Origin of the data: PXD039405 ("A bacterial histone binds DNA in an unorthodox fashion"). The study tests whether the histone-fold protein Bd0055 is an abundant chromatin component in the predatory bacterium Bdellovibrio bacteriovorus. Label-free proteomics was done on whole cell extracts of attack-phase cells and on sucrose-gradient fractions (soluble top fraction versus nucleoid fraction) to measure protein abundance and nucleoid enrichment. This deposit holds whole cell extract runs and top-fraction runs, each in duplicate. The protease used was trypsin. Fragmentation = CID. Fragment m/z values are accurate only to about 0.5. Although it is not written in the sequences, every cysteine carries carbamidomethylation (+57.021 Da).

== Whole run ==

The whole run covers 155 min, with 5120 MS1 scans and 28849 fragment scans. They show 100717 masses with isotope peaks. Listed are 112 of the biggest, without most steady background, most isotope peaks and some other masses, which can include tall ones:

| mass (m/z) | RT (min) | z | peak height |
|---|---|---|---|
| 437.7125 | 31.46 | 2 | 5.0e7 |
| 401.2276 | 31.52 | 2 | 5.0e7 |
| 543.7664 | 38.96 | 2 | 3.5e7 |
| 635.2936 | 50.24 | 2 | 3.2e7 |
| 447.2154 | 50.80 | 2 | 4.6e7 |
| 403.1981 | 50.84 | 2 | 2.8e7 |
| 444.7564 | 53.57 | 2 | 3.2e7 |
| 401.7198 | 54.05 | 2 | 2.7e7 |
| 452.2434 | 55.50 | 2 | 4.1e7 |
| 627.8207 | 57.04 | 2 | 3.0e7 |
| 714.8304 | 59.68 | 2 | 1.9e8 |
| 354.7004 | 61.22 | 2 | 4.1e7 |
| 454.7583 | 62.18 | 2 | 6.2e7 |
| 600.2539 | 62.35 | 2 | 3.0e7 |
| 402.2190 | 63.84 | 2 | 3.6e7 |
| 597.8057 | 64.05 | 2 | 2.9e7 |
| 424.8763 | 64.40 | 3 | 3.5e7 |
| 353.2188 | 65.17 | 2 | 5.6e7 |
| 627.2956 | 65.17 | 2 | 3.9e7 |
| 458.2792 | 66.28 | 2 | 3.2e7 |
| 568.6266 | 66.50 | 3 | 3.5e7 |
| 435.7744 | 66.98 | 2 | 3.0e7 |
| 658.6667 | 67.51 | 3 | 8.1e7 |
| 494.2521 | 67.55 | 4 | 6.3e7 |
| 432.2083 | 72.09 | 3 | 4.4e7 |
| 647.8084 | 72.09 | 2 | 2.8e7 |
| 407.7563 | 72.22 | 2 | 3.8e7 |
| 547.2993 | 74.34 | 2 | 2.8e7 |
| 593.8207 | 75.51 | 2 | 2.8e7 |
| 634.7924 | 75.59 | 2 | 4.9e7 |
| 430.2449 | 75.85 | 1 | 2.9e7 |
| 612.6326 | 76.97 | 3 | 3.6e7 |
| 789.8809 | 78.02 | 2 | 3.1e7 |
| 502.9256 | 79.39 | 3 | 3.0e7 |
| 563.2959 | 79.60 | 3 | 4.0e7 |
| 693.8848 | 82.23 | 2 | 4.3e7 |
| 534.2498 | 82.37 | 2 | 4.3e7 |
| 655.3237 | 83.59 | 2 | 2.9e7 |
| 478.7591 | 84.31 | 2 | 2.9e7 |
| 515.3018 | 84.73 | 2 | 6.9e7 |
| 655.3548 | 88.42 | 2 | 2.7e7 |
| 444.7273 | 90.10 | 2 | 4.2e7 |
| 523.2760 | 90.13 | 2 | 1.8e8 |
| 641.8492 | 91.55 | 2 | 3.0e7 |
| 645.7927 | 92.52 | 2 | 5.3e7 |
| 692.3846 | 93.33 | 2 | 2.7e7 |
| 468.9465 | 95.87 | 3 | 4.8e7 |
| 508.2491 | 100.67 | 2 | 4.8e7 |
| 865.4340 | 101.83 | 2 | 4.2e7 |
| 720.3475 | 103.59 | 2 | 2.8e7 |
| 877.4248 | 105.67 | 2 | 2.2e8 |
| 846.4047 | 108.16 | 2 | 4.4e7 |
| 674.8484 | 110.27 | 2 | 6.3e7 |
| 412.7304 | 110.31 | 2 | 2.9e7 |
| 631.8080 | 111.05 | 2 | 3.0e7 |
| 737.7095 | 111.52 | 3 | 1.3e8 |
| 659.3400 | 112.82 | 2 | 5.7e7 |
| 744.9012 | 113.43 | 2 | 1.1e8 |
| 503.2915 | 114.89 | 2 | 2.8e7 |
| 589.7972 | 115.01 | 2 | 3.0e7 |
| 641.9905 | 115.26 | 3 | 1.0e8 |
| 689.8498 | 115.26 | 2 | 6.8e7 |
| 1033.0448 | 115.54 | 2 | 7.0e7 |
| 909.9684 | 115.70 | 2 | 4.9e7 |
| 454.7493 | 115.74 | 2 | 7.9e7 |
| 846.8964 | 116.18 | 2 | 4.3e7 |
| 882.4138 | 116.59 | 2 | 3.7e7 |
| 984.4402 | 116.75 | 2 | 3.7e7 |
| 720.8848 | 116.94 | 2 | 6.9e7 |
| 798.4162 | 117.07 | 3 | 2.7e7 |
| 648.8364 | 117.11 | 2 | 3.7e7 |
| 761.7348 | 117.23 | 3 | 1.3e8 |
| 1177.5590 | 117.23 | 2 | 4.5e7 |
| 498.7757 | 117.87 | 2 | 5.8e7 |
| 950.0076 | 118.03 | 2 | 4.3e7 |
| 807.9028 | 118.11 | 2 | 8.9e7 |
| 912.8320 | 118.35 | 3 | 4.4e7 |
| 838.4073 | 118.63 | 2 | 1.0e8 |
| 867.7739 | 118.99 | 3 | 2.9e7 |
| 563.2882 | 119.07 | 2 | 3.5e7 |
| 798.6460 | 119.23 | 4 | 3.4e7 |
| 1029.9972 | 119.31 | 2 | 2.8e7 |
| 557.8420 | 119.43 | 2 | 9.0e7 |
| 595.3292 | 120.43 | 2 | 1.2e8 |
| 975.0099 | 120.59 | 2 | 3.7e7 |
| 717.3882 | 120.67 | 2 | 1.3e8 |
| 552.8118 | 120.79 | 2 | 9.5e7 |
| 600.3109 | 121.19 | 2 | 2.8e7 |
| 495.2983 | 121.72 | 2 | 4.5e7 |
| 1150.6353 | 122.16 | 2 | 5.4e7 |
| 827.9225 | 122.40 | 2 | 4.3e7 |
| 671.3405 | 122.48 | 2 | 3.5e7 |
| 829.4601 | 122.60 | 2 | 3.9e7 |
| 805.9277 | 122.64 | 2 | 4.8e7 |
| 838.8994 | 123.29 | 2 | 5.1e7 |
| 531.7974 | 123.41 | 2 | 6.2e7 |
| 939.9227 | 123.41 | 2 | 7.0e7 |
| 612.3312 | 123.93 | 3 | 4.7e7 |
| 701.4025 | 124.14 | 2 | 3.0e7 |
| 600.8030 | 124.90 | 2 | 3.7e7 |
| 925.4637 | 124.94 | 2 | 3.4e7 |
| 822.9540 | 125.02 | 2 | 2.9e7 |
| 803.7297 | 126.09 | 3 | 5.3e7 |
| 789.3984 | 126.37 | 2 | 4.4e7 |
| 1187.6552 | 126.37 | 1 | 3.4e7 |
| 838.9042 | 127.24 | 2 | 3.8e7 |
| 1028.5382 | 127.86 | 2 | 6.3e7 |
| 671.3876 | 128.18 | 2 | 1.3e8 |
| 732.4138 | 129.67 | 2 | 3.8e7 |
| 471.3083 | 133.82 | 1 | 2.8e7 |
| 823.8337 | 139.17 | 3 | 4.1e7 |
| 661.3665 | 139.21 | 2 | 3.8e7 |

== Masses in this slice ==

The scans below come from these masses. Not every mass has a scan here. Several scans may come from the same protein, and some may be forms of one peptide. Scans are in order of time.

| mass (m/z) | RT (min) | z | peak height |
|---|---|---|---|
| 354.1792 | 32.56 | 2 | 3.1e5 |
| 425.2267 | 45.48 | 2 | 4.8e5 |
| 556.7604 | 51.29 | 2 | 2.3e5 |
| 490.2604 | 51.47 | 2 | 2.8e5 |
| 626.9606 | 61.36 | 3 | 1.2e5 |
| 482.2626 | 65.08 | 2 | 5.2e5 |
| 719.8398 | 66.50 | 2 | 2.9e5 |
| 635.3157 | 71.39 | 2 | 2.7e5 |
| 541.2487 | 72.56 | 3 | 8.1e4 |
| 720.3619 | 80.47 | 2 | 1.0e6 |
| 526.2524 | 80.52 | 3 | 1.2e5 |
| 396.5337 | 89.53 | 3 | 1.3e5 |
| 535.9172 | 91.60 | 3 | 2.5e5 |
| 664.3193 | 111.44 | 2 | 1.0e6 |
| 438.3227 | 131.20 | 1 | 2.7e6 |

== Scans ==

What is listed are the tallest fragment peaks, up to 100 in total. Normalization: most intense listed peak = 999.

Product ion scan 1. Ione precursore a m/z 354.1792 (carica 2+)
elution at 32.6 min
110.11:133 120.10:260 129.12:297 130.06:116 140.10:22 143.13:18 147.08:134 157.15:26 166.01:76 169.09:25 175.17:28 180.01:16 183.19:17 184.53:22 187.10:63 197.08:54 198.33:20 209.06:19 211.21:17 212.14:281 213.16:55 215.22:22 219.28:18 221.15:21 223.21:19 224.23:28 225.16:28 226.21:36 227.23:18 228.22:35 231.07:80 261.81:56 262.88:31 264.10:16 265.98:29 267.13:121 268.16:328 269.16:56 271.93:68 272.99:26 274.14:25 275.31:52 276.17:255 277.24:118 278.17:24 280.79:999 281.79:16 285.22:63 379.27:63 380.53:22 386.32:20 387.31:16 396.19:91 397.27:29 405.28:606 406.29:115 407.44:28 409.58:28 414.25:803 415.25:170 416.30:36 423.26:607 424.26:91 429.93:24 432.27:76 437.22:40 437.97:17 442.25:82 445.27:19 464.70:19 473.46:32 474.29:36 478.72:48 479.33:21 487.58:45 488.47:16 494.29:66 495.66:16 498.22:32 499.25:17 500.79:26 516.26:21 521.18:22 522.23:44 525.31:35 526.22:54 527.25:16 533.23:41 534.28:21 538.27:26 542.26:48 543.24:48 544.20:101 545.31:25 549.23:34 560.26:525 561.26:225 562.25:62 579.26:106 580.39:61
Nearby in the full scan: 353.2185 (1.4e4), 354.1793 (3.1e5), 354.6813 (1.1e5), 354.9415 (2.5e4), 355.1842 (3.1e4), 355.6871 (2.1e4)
Top candidate: unknown

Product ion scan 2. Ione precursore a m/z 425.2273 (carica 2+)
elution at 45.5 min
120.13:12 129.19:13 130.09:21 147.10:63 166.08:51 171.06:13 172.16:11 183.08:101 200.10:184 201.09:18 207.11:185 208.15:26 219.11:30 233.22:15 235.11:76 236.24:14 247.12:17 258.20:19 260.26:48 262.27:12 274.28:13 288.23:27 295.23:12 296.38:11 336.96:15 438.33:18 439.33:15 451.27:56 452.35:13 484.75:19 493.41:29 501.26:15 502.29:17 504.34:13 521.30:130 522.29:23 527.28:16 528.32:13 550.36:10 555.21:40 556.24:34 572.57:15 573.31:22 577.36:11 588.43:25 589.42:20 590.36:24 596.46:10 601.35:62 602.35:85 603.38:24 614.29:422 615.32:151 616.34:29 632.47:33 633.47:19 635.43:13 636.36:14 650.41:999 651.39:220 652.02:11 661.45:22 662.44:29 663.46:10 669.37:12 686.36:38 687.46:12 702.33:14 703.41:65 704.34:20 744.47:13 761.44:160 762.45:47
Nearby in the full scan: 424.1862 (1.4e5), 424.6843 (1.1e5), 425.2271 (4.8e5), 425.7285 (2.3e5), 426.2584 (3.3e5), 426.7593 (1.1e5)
Top candidate: AQENFIK 90%
Fragment matches:
- y1, 147.10
- y2, 260.26
- y4, 521.30
- y5, 650.41
- b2, 200.10
- b5, 590.36
- b6, 703.41
- y1-NH3, 130.09
- y6-NH3, 761.44
- b2-NH3, 183.08
- b5-NH3, 573.31
- b6-NH3, 686.36
- y4 iso1, 522.29
- y5 iso1, 651.39
- b6-NH3 iso1, 687.46
- b6 iso1, 704.34
- y6-NH3 iso1, 762.45

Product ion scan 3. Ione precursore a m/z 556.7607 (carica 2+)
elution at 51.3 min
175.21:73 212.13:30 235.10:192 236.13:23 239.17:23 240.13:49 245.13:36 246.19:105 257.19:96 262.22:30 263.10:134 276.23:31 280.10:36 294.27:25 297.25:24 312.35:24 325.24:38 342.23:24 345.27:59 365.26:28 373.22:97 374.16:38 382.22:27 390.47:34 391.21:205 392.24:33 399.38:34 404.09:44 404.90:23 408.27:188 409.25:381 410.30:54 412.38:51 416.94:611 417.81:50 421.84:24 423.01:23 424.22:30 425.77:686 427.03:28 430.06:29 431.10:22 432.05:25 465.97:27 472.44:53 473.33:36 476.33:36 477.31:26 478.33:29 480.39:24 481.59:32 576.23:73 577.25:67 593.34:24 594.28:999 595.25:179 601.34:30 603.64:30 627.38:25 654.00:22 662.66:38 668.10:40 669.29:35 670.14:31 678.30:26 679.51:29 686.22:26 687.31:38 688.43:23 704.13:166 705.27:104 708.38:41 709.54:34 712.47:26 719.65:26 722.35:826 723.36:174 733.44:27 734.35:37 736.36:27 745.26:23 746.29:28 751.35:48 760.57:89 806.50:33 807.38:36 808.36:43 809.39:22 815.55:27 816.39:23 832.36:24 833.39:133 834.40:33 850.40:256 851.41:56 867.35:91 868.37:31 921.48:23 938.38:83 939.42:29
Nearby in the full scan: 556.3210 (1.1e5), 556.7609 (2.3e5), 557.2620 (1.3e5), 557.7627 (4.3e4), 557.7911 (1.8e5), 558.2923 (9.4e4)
Top candidate: DFQQGQYAR 99%
Fragment matches:
- y1, 175.21
- y2, 246.19
- y3, 409.25
- y5, 594.28
- y6, 722.35
- y7, 850.40
- y7 2+, 425.77
- b2, 263.10
- b5, 576.23
- b7, 867.35
- b8, 938.38
- y7-NH3, 833.39
- b2-H2O, 245.13
- b3-H2O, 373.22
- b6-NH3, 687.31
- a2, 235.10
- b3 or y3-H2O, 391.21
- y3 iso1, 410.30
- y5 iso1, 595.25
- y6 iso1, 723.36
- y7-NH3 iso1, 834.40
- y7 iso1, 851.41
- b7 iso1, 868.37
- b8 iso1, 939.42

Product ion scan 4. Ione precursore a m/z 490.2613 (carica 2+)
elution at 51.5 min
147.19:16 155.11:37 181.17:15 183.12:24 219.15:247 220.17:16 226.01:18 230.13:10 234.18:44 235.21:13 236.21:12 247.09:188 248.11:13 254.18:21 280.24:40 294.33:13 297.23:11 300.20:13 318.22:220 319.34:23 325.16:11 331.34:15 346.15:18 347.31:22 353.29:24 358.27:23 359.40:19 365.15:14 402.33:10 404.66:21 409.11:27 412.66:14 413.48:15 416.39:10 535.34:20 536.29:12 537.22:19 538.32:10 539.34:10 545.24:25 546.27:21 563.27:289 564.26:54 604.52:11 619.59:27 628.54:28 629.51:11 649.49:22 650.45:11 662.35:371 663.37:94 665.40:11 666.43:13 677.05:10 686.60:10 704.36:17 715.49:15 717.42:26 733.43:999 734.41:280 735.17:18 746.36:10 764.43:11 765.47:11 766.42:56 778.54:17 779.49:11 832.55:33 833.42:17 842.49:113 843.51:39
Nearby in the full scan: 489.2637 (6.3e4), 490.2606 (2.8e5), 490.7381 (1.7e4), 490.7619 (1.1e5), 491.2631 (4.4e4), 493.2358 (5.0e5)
Top candidate: M(+15.99)VAVESLSK 99%
Fragment matches:
- y2, 234.18
- y3, 347.31
- y5, 563.27
- y6, 662.35
- y7, 733.43
- y8, 832.55
- b2, 247.09
- b3, 318.22
- y5-H2O, 545.24
- a2, 219.15
- y5 iso1, 564.26
- y6 iso1, 663.37
- y7 iso1, 734.41

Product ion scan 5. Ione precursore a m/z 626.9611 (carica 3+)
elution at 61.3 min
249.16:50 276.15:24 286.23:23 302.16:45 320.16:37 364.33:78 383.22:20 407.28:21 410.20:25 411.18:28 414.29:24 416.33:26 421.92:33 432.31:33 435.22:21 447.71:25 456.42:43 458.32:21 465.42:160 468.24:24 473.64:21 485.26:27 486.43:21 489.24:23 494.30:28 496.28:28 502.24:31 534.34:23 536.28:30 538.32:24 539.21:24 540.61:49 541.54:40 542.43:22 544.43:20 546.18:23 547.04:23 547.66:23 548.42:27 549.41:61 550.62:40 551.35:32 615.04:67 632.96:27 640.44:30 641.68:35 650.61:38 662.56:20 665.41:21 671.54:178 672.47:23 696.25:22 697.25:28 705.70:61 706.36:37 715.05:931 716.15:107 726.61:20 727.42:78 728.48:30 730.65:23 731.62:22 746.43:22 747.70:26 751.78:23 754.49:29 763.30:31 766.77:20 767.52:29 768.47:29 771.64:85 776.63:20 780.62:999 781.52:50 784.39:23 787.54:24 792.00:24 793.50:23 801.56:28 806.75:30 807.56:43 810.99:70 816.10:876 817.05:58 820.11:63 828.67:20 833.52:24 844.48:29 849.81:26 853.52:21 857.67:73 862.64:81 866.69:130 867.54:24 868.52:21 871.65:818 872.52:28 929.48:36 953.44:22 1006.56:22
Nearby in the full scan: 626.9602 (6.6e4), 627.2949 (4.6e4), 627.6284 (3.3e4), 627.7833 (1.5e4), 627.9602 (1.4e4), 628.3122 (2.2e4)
Top candidate: M(+15.99)TAMSILADSDSAHREK 99%
Fragment matches:
- y2, 276.15
- y3, 432.31
- y5, 640.44
- y6, 727.42
- y8, 929.48
- y8 2+, 465.42
- y12 2+, 671.54
- y13 2+, 715.05
- y14 2+, 780.62
- y15 2+, 816.10
- b2, 249.16
- b3, 320.16
- y14-H2O 2+, 771.64
- y16 2+ or b16 2+, 866.69
- y6 iso1, 728.48

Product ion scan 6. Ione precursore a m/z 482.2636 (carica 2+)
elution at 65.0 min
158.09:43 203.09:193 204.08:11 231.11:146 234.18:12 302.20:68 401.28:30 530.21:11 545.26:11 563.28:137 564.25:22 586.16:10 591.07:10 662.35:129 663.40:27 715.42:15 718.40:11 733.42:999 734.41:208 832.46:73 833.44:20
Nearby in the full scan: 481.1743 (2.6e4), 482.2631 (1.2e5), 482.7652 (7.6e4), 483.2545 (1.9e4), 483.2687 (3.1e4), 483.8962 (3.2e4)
Against scan 4, this peptide measures about 16.00 Da lighter. The peaks in common include that scan's y2, y5, y6, y7 and y8. Shifted by that mass: scan 4's b2 to 231.11, b3 to 302.20.
Top candidate: MVAVESLSK 99%
Fragment matches:
- y2, 234.18
- y5, 563.28
- y6, 662.35
- y7, 733.42
- y8, 832.46
- b2, 231.11
- b3, 302.20
- b4, 401.28
- b5, 530.21
- y5-H2O, 545.26
- y7-H2O, 715.42
- a2, 203.09
- y5 iso1, 564.25
- y6 iso1, 663.40
- y7 iso1, 734.41
- y8 iso1, 833.44

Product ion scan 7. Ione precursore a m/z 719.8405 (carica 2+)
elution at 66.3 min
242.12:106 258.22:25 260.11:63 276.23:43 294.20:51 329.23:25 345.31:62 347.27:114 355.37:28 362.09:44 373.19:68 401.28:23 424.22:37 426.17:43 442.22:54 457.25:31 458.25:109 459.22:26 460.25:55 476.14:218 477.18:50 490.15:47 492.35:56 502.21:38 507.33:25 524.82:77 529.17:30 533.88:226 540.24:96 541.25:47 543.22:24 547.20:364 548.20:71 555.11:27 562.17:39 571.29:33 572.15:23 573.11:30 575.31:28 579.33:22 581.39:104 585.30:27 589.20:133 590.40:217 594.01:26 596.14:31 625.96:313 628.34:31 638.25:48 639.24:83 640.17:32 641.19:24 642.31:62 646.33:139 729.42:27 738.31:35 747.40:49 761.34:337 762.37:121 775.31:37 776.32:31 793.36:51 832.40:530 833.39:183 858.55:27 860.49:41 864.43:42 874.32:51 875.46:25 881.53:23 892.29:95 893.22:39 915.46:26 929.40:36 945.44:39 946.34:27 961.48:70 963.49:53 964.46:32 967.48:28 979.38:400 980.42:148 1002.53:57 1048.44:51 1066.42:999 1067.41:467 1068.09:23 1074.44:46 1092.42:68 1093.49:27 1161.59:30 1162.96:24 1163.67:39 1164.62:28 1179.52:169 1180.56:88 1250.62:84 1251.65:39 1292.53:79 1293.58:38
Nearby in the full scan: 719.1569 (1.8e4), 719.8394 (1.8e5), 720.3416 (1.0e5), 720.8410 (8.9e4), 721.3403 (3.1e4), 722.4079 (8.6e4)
Top candidate: TSALSM(+15.99)ADVAEAEK 99%
Fragment matches:
- y2, 276.23
- y3, 347.27
- y4, 476.14
- y5, 547.20
- y6, 646.33
- y7, 761.34
- y8, 832.40
- y9, 979.38
- y10, 1066.42
- y10 2+, 533.88
- y11, 1179.52
- y11 2+, 590.40
- y12, 1250.62
- y12 2+, 625.96
- b3, 260.11
- b4, 373.19
- b5, 460.25
- b8, 793.36
- b9, 892.29
- b10, 963.49
- b11, 1092.42
- b13, 1292.53
- y3-H2O, 329.23
- y4-H2O, 458.25
- y6-H2O, 628.34
- y9-H2O, 961.48
- y10-H2O, 1048.44
- y11-H2O, 1161.59
- y11-H2O 2+, 581.39
- b3-H2O, 242.12
- b5-H2O, 442.22
- b6-H2O, 589.20
- b8-H2O, 775.31
- b9-H2O, 874.32
- b10-H2O, 945.44
- b11-H2O, 1074.44
- a6, 579.33
- y4 iso1, 477.18
- y5 iso1, 548.20
- y7 iso1, 762.37
- y8 iso1, 833.39
- b9-H2O iso1, 875.46
- b9 iso1, 893.22
- b10-H2O iso1, 946.34
- b10 iso1, 964.46
- y9 iso1, 980.42
- y10 iso1, 1067.41
- b11 iso1, 1093.49
- y11 iso1, 1180.56
- y12 iso1, 1251.65
- b13 iso1, 1293.58

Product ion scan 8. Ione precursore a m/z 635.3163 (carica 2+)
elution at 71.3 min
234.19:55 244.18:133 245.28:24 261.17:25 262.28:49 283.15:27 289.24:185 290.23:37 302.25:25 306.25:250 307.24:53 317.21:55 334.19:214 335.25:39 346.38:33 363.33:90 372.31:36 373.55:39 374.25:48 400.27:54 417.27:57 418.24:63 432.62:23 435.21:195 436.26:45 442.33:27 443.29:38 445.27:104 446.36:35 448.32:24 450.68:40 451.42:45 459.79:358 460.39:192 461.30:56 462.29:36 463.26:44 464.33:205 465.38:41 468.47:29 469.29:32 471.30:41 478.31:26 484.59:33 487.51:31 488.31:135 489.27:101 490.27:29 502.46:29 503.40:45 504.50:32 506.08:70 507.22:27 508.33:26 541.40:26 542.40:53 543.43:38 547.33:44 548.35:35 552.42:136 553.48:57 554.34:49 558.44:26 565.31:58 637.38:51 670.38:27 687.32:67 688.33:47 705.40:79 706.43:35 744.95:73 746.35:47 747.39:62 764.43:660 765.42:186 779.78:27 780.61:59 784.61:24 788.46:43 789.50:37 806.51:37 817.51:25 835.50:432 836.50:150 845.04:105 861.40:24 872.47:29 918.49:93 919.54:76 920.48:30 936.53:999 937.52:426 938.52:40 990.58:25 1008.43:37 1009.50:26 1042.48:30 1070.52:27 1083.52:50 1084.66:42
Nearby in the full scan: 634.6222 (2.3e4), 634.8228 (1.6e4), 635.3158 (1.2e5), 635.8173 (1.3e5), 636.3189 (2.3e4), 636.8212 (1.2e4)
Top candidate: WFTAQATTTSR 99%
Fragment matches:
- y2, 262.28
- y3, 363.33
- y4, 464.33
- y5, 565.31
- y7, 764.43
- y8, 835.50
- y9, 936.53
- y10, 1083.52
- b2, 334.19
- b3, 435.21
- b6, 705.40
- b7, 806.51
- b9, 1008.43
- y2-H2O, 244.18
- y5-H2O, 547.33
- y7-NH3, 747.39
- y8-H2O, 817.51
- y9-H2O, 918.49
- y9-H2O 2+, 459.79
- b3-H2O, 417.27
- b4-H2O, 488.31
- b7-H2O, 788.46
- b9-H2O, 990.58
- a2, 306.25
- a4, 478.31
- b3 iso1, 436.26
- y4 iso1, 465.38
- b6 iso1, 706.43
- y7 iso1, 765.42
- y8 iso1, 836.50
- y9 iso1, 937.52
- b9 iso1, 1009.50
- y10 iso1, 1084.66

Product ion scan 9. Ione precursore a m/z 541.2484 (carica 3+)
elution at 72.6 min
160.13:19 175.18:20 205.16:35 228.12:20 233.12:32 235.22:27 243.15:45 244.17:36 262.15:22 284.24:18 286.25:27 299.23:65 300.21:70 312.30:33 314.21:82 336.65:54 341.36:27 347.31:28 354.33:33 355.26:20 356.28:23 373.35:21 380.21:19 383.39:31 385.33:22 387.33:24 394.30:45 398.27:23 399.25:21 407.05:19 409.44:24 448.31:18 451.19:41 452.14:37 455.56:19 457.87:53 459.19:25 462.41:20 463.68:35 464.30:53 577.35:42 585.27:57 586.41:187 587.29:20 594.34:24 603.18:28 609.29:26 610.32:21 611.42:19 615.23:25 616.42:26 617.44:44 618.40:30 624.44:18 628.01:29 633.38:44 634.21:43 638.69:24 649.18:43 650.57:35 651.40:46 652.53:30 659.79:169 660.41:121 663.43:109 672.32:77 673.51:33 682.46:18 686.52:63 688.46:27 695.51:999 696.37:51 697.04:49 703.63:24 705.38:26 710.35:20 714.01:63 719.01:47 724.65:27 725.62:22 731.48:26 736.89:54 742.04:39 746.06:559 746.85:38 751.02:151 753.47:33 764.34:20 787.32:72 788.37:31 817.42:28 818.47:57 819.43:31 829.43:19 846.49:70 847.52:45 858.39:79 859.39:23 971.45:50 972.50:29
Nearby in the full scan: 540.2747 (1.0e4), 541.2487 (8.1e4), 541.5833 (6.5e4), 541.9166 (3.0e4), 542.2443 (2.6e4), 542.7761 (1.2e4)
Top candidate: MTAM(+15.99)SILADSDSAHR 99%
Fragment matches:
- y5, 585.27
- y6, 672.32
- y7, 787.32
- y8, 858.39
- y9, 971.45
- y11 2+, 586.41
- y12 2+, 659.79
- y13 2+, 695.51
- y14 2+, 746.06
- b2, 233.12
- b4, 451.19
- b7, 764.34
- y6 iso1, 673.51
- y7 iso1, 788.37
- y8 iso1, 859.39
- y9 iso1, 972.50

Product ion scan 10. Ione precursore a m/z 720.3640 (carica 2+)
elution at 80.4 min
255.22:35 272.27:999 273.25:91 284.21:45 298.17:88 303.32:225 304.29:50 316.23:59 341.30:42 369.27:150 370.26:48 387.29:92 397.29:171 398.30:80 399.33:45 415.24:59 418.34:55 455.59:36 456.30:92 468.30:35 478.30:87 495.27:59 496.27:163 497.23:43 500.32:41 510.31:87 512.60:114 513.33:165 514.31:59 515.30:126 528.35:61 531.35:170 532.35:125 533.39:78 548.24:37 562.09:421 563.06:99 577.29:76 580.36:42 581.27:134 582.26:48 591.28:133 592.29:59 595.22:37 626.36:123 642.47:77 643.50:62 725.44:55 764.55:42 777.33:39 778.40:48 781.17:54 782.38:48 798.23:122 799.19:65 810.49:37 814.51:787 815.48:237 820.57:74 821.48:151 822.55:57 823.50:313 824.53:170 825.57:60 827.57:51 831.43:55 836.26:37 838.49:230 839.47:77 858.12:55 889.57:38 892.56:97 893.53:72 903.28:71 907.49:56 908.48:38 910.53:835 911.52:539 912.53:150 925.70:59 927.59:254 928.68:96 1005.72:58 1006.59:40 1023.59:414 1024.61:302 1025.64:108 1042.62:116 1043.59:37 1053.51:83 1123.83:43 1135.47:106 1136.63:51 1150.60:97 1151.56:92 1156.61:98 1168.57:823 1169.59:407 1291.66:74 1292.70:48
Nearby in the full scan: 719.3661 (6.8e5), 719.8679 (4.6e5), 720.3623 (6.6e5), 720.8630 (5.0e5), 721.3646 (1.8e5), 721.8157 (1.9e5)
Top candidate: GPENDIVLSQDPR 99%
Fragment matches:
- y2, 272.27
- y3, 387.29
- y4, 515.30
- y7, 814.51
- y8, 927.59
- y9, 1042.62
- y10, 1156.61
- b3, 284.21
- b5, 513.33
- b6, 626.36
- b7, 725.44
- b8, 838.49
- b10, 1053.51
- b11, 1168.57
- y2-NH3, 255.22
- y3-H2O, 369.27
- y8-NH3, 910.53
- b5-H2O, 495.27
- b5-NH3, 496.27
- b8-H2O, 820.57
- b8-NH3, 821.48
- b9-H2O, 907.49
- b11-H2O, 1150.60
- a8, 810.49
- b5 iso1, 514.31
- y7 iso1, 815.48
- b8-NH3 iso1, 822.55
- b8 iso1, 839.47
- y8-NH3 iso1, 911.52
- y8 iso1, 928.68
- y9 iso1, 1043.59
- b11 iso1, 1169.59

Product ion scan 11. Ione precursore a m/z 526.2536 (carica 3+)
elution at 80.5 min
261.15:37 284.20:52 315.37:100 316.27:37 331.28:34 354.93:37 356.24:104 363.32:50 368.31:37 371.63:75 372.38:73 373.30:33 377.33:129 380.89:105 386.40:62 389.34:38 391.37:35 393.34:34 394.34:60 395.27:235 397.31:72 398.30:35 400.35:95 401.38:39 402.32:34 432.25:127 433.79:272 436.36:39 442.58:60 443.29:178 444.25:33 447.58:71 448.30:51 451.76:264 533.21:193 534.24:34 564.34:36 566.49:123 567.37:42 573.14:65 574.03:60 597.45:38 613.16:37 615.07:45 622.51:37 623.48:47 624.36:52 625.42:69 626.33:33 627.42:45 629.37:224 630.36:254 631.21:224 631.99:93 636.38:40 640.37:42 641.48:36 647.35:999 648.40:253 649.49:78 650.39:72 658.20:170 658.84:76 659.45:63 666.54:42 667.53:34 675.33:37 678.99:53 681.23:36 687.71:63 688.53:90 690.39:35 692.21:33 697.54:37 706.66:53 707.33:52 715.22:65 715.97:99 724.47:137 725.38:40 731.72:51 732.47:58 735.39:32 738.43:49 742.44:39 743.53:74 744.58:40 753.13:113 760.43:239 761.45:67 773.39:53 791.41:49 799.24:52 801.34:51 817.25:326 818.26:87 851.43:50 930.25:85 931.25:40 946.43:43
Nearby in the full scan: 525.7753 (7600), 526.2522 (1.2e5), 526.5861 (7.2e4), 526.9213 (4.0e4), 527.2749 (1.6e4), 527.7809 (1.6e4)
Top candidate: M(+15.99)DGHSSWLNTTALK 99%
Fragment matches:
- y3, 331.28
- y4, 432.25
- y5, 533.21
- y6, 647.35
- y7, 760.43
- y7 2+, 380.89
- y8, 946.43
- y12 2+, 658.20
- b7, 817.25
- b8, 930.25
- b13 2+, 715.97
- y6-NH3, 630.36
- b7-H2O 2+, 400.35
- y11 2+ or y6-H2O, 629.37
- y5 iso1, 534.24
- y6 iso1, 648.40
- y7 iso1, 761.45
- b7 iso1, 818.26
- b8 iso1, 931.25

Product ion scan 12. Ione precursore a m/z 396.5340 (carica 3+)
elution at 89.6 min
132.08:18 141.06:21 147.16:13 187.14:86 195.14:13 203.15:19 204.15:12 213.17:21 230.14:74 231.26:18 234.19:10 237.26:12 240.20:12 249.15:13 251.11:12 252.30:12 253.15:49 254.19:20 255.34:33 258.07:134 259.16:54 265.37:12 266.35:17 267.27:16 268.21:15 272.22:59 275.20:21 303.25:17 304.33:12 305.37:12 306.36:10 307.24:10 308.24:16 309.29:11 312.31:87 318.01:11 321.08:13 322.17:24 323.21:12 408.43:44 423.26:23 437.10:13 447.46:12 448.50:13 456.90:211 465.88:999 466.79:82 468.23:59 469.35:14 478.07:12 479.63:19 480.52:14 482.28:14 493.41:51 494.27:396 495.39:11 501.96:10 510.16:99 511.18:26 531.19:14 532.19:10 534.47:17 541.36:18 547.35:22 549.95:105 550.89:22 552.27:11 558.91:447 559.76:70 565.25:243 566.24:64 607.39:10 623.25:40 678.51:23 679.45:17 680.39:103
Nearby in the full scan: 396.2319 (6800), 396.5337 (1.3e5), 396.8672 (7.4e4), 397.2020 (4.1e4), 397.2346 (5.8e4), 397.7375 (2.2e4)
Top candidate: AWDHLPSFSK 99%
Fragment matches:
- y4, 468.23
- y5, 565.25
- y7 2+, 408.43
- y8 2+, 465.88
- y9 2+, 558.91
- b2, 258.07
- b3 2+, 187.14
- b4, 510.16
- b5, 623.25
- b5 2+, 312.31
- y8-H2O 2+, 456.90
- y9-H2O 2+, 549.95
- a2, 230.14
- y4 iso1, 469.35
- b4 iso1, 511.18
- y5 iso1, 566.24

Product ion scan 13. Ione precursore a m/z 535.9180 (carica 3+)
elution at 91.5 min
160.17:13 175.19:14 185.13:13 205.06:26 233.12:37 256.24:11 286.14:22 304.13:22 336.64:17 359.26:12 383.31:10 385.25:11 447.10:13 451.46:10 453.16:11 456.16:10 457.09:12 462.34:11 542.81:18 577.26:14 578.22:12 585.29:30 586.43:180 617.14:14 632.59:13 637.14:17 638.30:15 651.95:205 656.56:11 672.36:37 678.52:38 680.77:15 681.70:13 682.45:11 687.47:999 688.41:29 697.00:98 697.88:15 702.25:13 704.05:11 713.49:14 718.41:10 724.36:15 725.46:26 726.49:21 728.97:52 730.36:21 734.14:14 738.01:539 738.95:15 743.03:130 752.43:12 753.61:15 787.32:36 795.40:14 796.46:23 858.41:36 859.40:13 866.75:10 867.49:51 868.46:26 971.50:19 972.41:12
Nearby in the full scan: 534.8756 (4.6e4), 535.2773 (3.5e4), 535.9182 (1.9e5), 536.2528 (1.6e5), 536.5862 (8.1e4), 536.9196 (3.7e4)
Compared with scan 9, the neutral mass is about 15.99 Da lighter. Recurring here: scan 9's b2, y5, y6, y7, y8 and y11 2+. Shifted by that mass, divided by the ion's charge: that scan's y12 2+ to 651.95, y13 2+ to 687.47, y14 2+ to 738.01.
Top candidate: MTAMSILADSDSAHR 99%
Fragment matches:
- y5, 585.29
- y6, 672.36
- y7, 787.32
- y8, 858.41
- y11 2+, 586.43
- y12 2+, 651.95
- y13 2+, 687.47
- y14 2+, 738.01
- b2, 233.12
- b3, 304.13
- y13-H2O 2+, 678.52
- y14-H2O 2+, 728.97
- b3-H2O, 286.14
- b7-H2O, 730.36
- a2, 205.06
- y8 iso1, 859.40

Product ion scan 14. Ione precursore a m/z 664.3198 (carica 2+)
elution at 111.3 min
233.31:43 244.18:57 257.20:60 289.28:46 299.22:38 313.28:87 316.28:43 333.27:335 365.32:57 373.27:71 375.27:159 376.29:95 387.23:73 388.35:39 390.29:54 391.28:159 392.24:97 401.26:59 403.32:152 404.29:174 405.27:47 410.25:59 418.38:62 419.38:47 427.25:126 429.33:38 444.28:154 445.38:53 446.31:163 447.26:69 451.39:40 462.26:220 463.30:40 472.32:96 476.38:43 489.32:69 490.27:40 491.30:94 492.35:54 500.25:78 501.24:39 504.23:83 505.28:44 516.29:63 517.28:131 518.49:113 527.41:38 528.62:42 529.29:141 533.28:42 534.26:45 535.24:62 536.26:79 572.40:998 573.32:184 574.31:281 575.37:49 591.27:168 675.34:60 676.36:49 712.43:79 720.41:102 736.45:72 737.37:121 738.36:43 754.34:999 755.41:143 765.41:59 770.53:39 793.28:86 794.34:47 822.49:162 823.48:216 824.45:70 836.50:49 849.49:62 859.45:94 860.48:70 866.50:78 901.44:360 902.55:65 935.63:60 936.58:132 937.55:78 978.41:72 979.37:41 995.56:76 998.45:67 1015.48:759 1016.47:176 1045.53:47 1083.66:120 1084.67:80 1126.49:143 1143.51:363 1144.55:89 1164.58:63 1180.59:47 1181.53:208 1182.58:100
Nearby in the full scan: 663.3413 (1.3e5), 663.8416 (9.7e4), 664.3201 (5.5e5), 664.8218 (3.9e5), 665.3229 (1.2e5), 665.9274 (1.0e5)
Top candidate: ALQNFYEEWK 99%
Fragment matches:
- y2, 333.27
- y3, 462.26
- y4, 591.27
- y5, 754.34
- y6, 901.44
- y7, 1015.48
- y8, 1143.51
- y8 2+, 572.40
- b3, 313.28
- b4, 427.25
- b5, 574.31
- b6, 737.37
- b7, 866.50
- b8, 995.56
- b9, 1181.53
- y3-H2O, 444.28
- y7-NH3, 998.45
- y8-NH3, 1126.49
- b4-NH3, 410.25
- b6-NH3, 720.41
- b7-NH3, 849.49
- b8-NH3, 978.41
- b9-NH3, 1164.58
- y3-H2O iso1, 445.38
- y3 iso1, 463.30
- b5 iso1, 575.37
- b6 iso1, 738.36
- y5 iso1, 755.41
- y6 iso1, 902.55
- b8-NH3 iso1, 979.37
- y7 iso1, 1016.47
- y8 iso1, 1144.55
- b9 iso1, 1182.58

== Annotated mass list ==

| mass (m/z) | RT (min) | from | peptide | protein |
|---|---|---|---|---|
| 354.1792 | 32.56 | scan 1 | unlabelled | - |
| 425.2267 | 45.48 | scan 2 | AQENFIK | FHA domain-containing protein (Q6MQJ3) |
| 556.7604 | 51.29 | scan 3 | DFQQGQYAR | FHA domain-containing protein (Q6MQJ3) |
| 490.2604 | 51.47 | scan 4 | M(+15.99)VAVESLSK | pepN |
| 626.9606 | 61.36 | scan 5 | M(+15.99)TAMSILADSDSAHREK | pepN |
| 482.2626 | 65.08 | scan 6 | MVAVESLSK | pepN |
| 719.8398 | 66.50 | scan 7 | TSALSM(+15.99)ADVAEAEK | FHA domain-containing protein (Q6MQJ3) |
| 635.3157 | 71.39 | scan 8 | WFTAQATTTSR | pepN |
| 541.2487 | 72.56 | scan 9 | MTAM(+15.99)SILADSDSAHR | pepN |
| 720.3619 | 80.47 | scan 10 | GPENDIVLSQDPR | FHA domain-containing protein (Q6MQJ3) |
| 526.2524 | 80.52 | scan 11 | M(+15.99)DGHSSWLNTTALK | Predicted metal-dependent hydrolase (Q6MI67) |
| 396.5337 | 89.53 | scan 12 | AWDHLPSFSK | Predicted metal-dependent hydrolase (Q6MI67) |
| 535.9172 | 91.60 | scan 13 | MTAMSILADSDSAHR | pepN |
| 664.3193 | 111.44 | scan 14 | ALQNFYEEWK | pepN |
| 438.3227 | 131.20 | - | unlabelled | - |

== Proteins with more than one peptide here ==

- Scans 2, 3, 7 and 10: 4 peptides of FHA domain-containing protein (Bd0473, Q6MQJ3). These scans cover residues 39-51, 244-257, 278-284 and 288-296 of its 386 residues.
- Scans 4, 5, 6, 8, 9, 13 and 14: 5 peptides of Aminopeptidase N (pepN, Q6MK88). These scans cover residues 717-743, 752-762 and 854-862 of its 873 residues.
- Scans 11 and 12: 2 peptides of Predicted metal-dependent hydrolase (Bd3303, Q6MI67). These scans cover residues 87-100 and 119-128 of its 422 residues.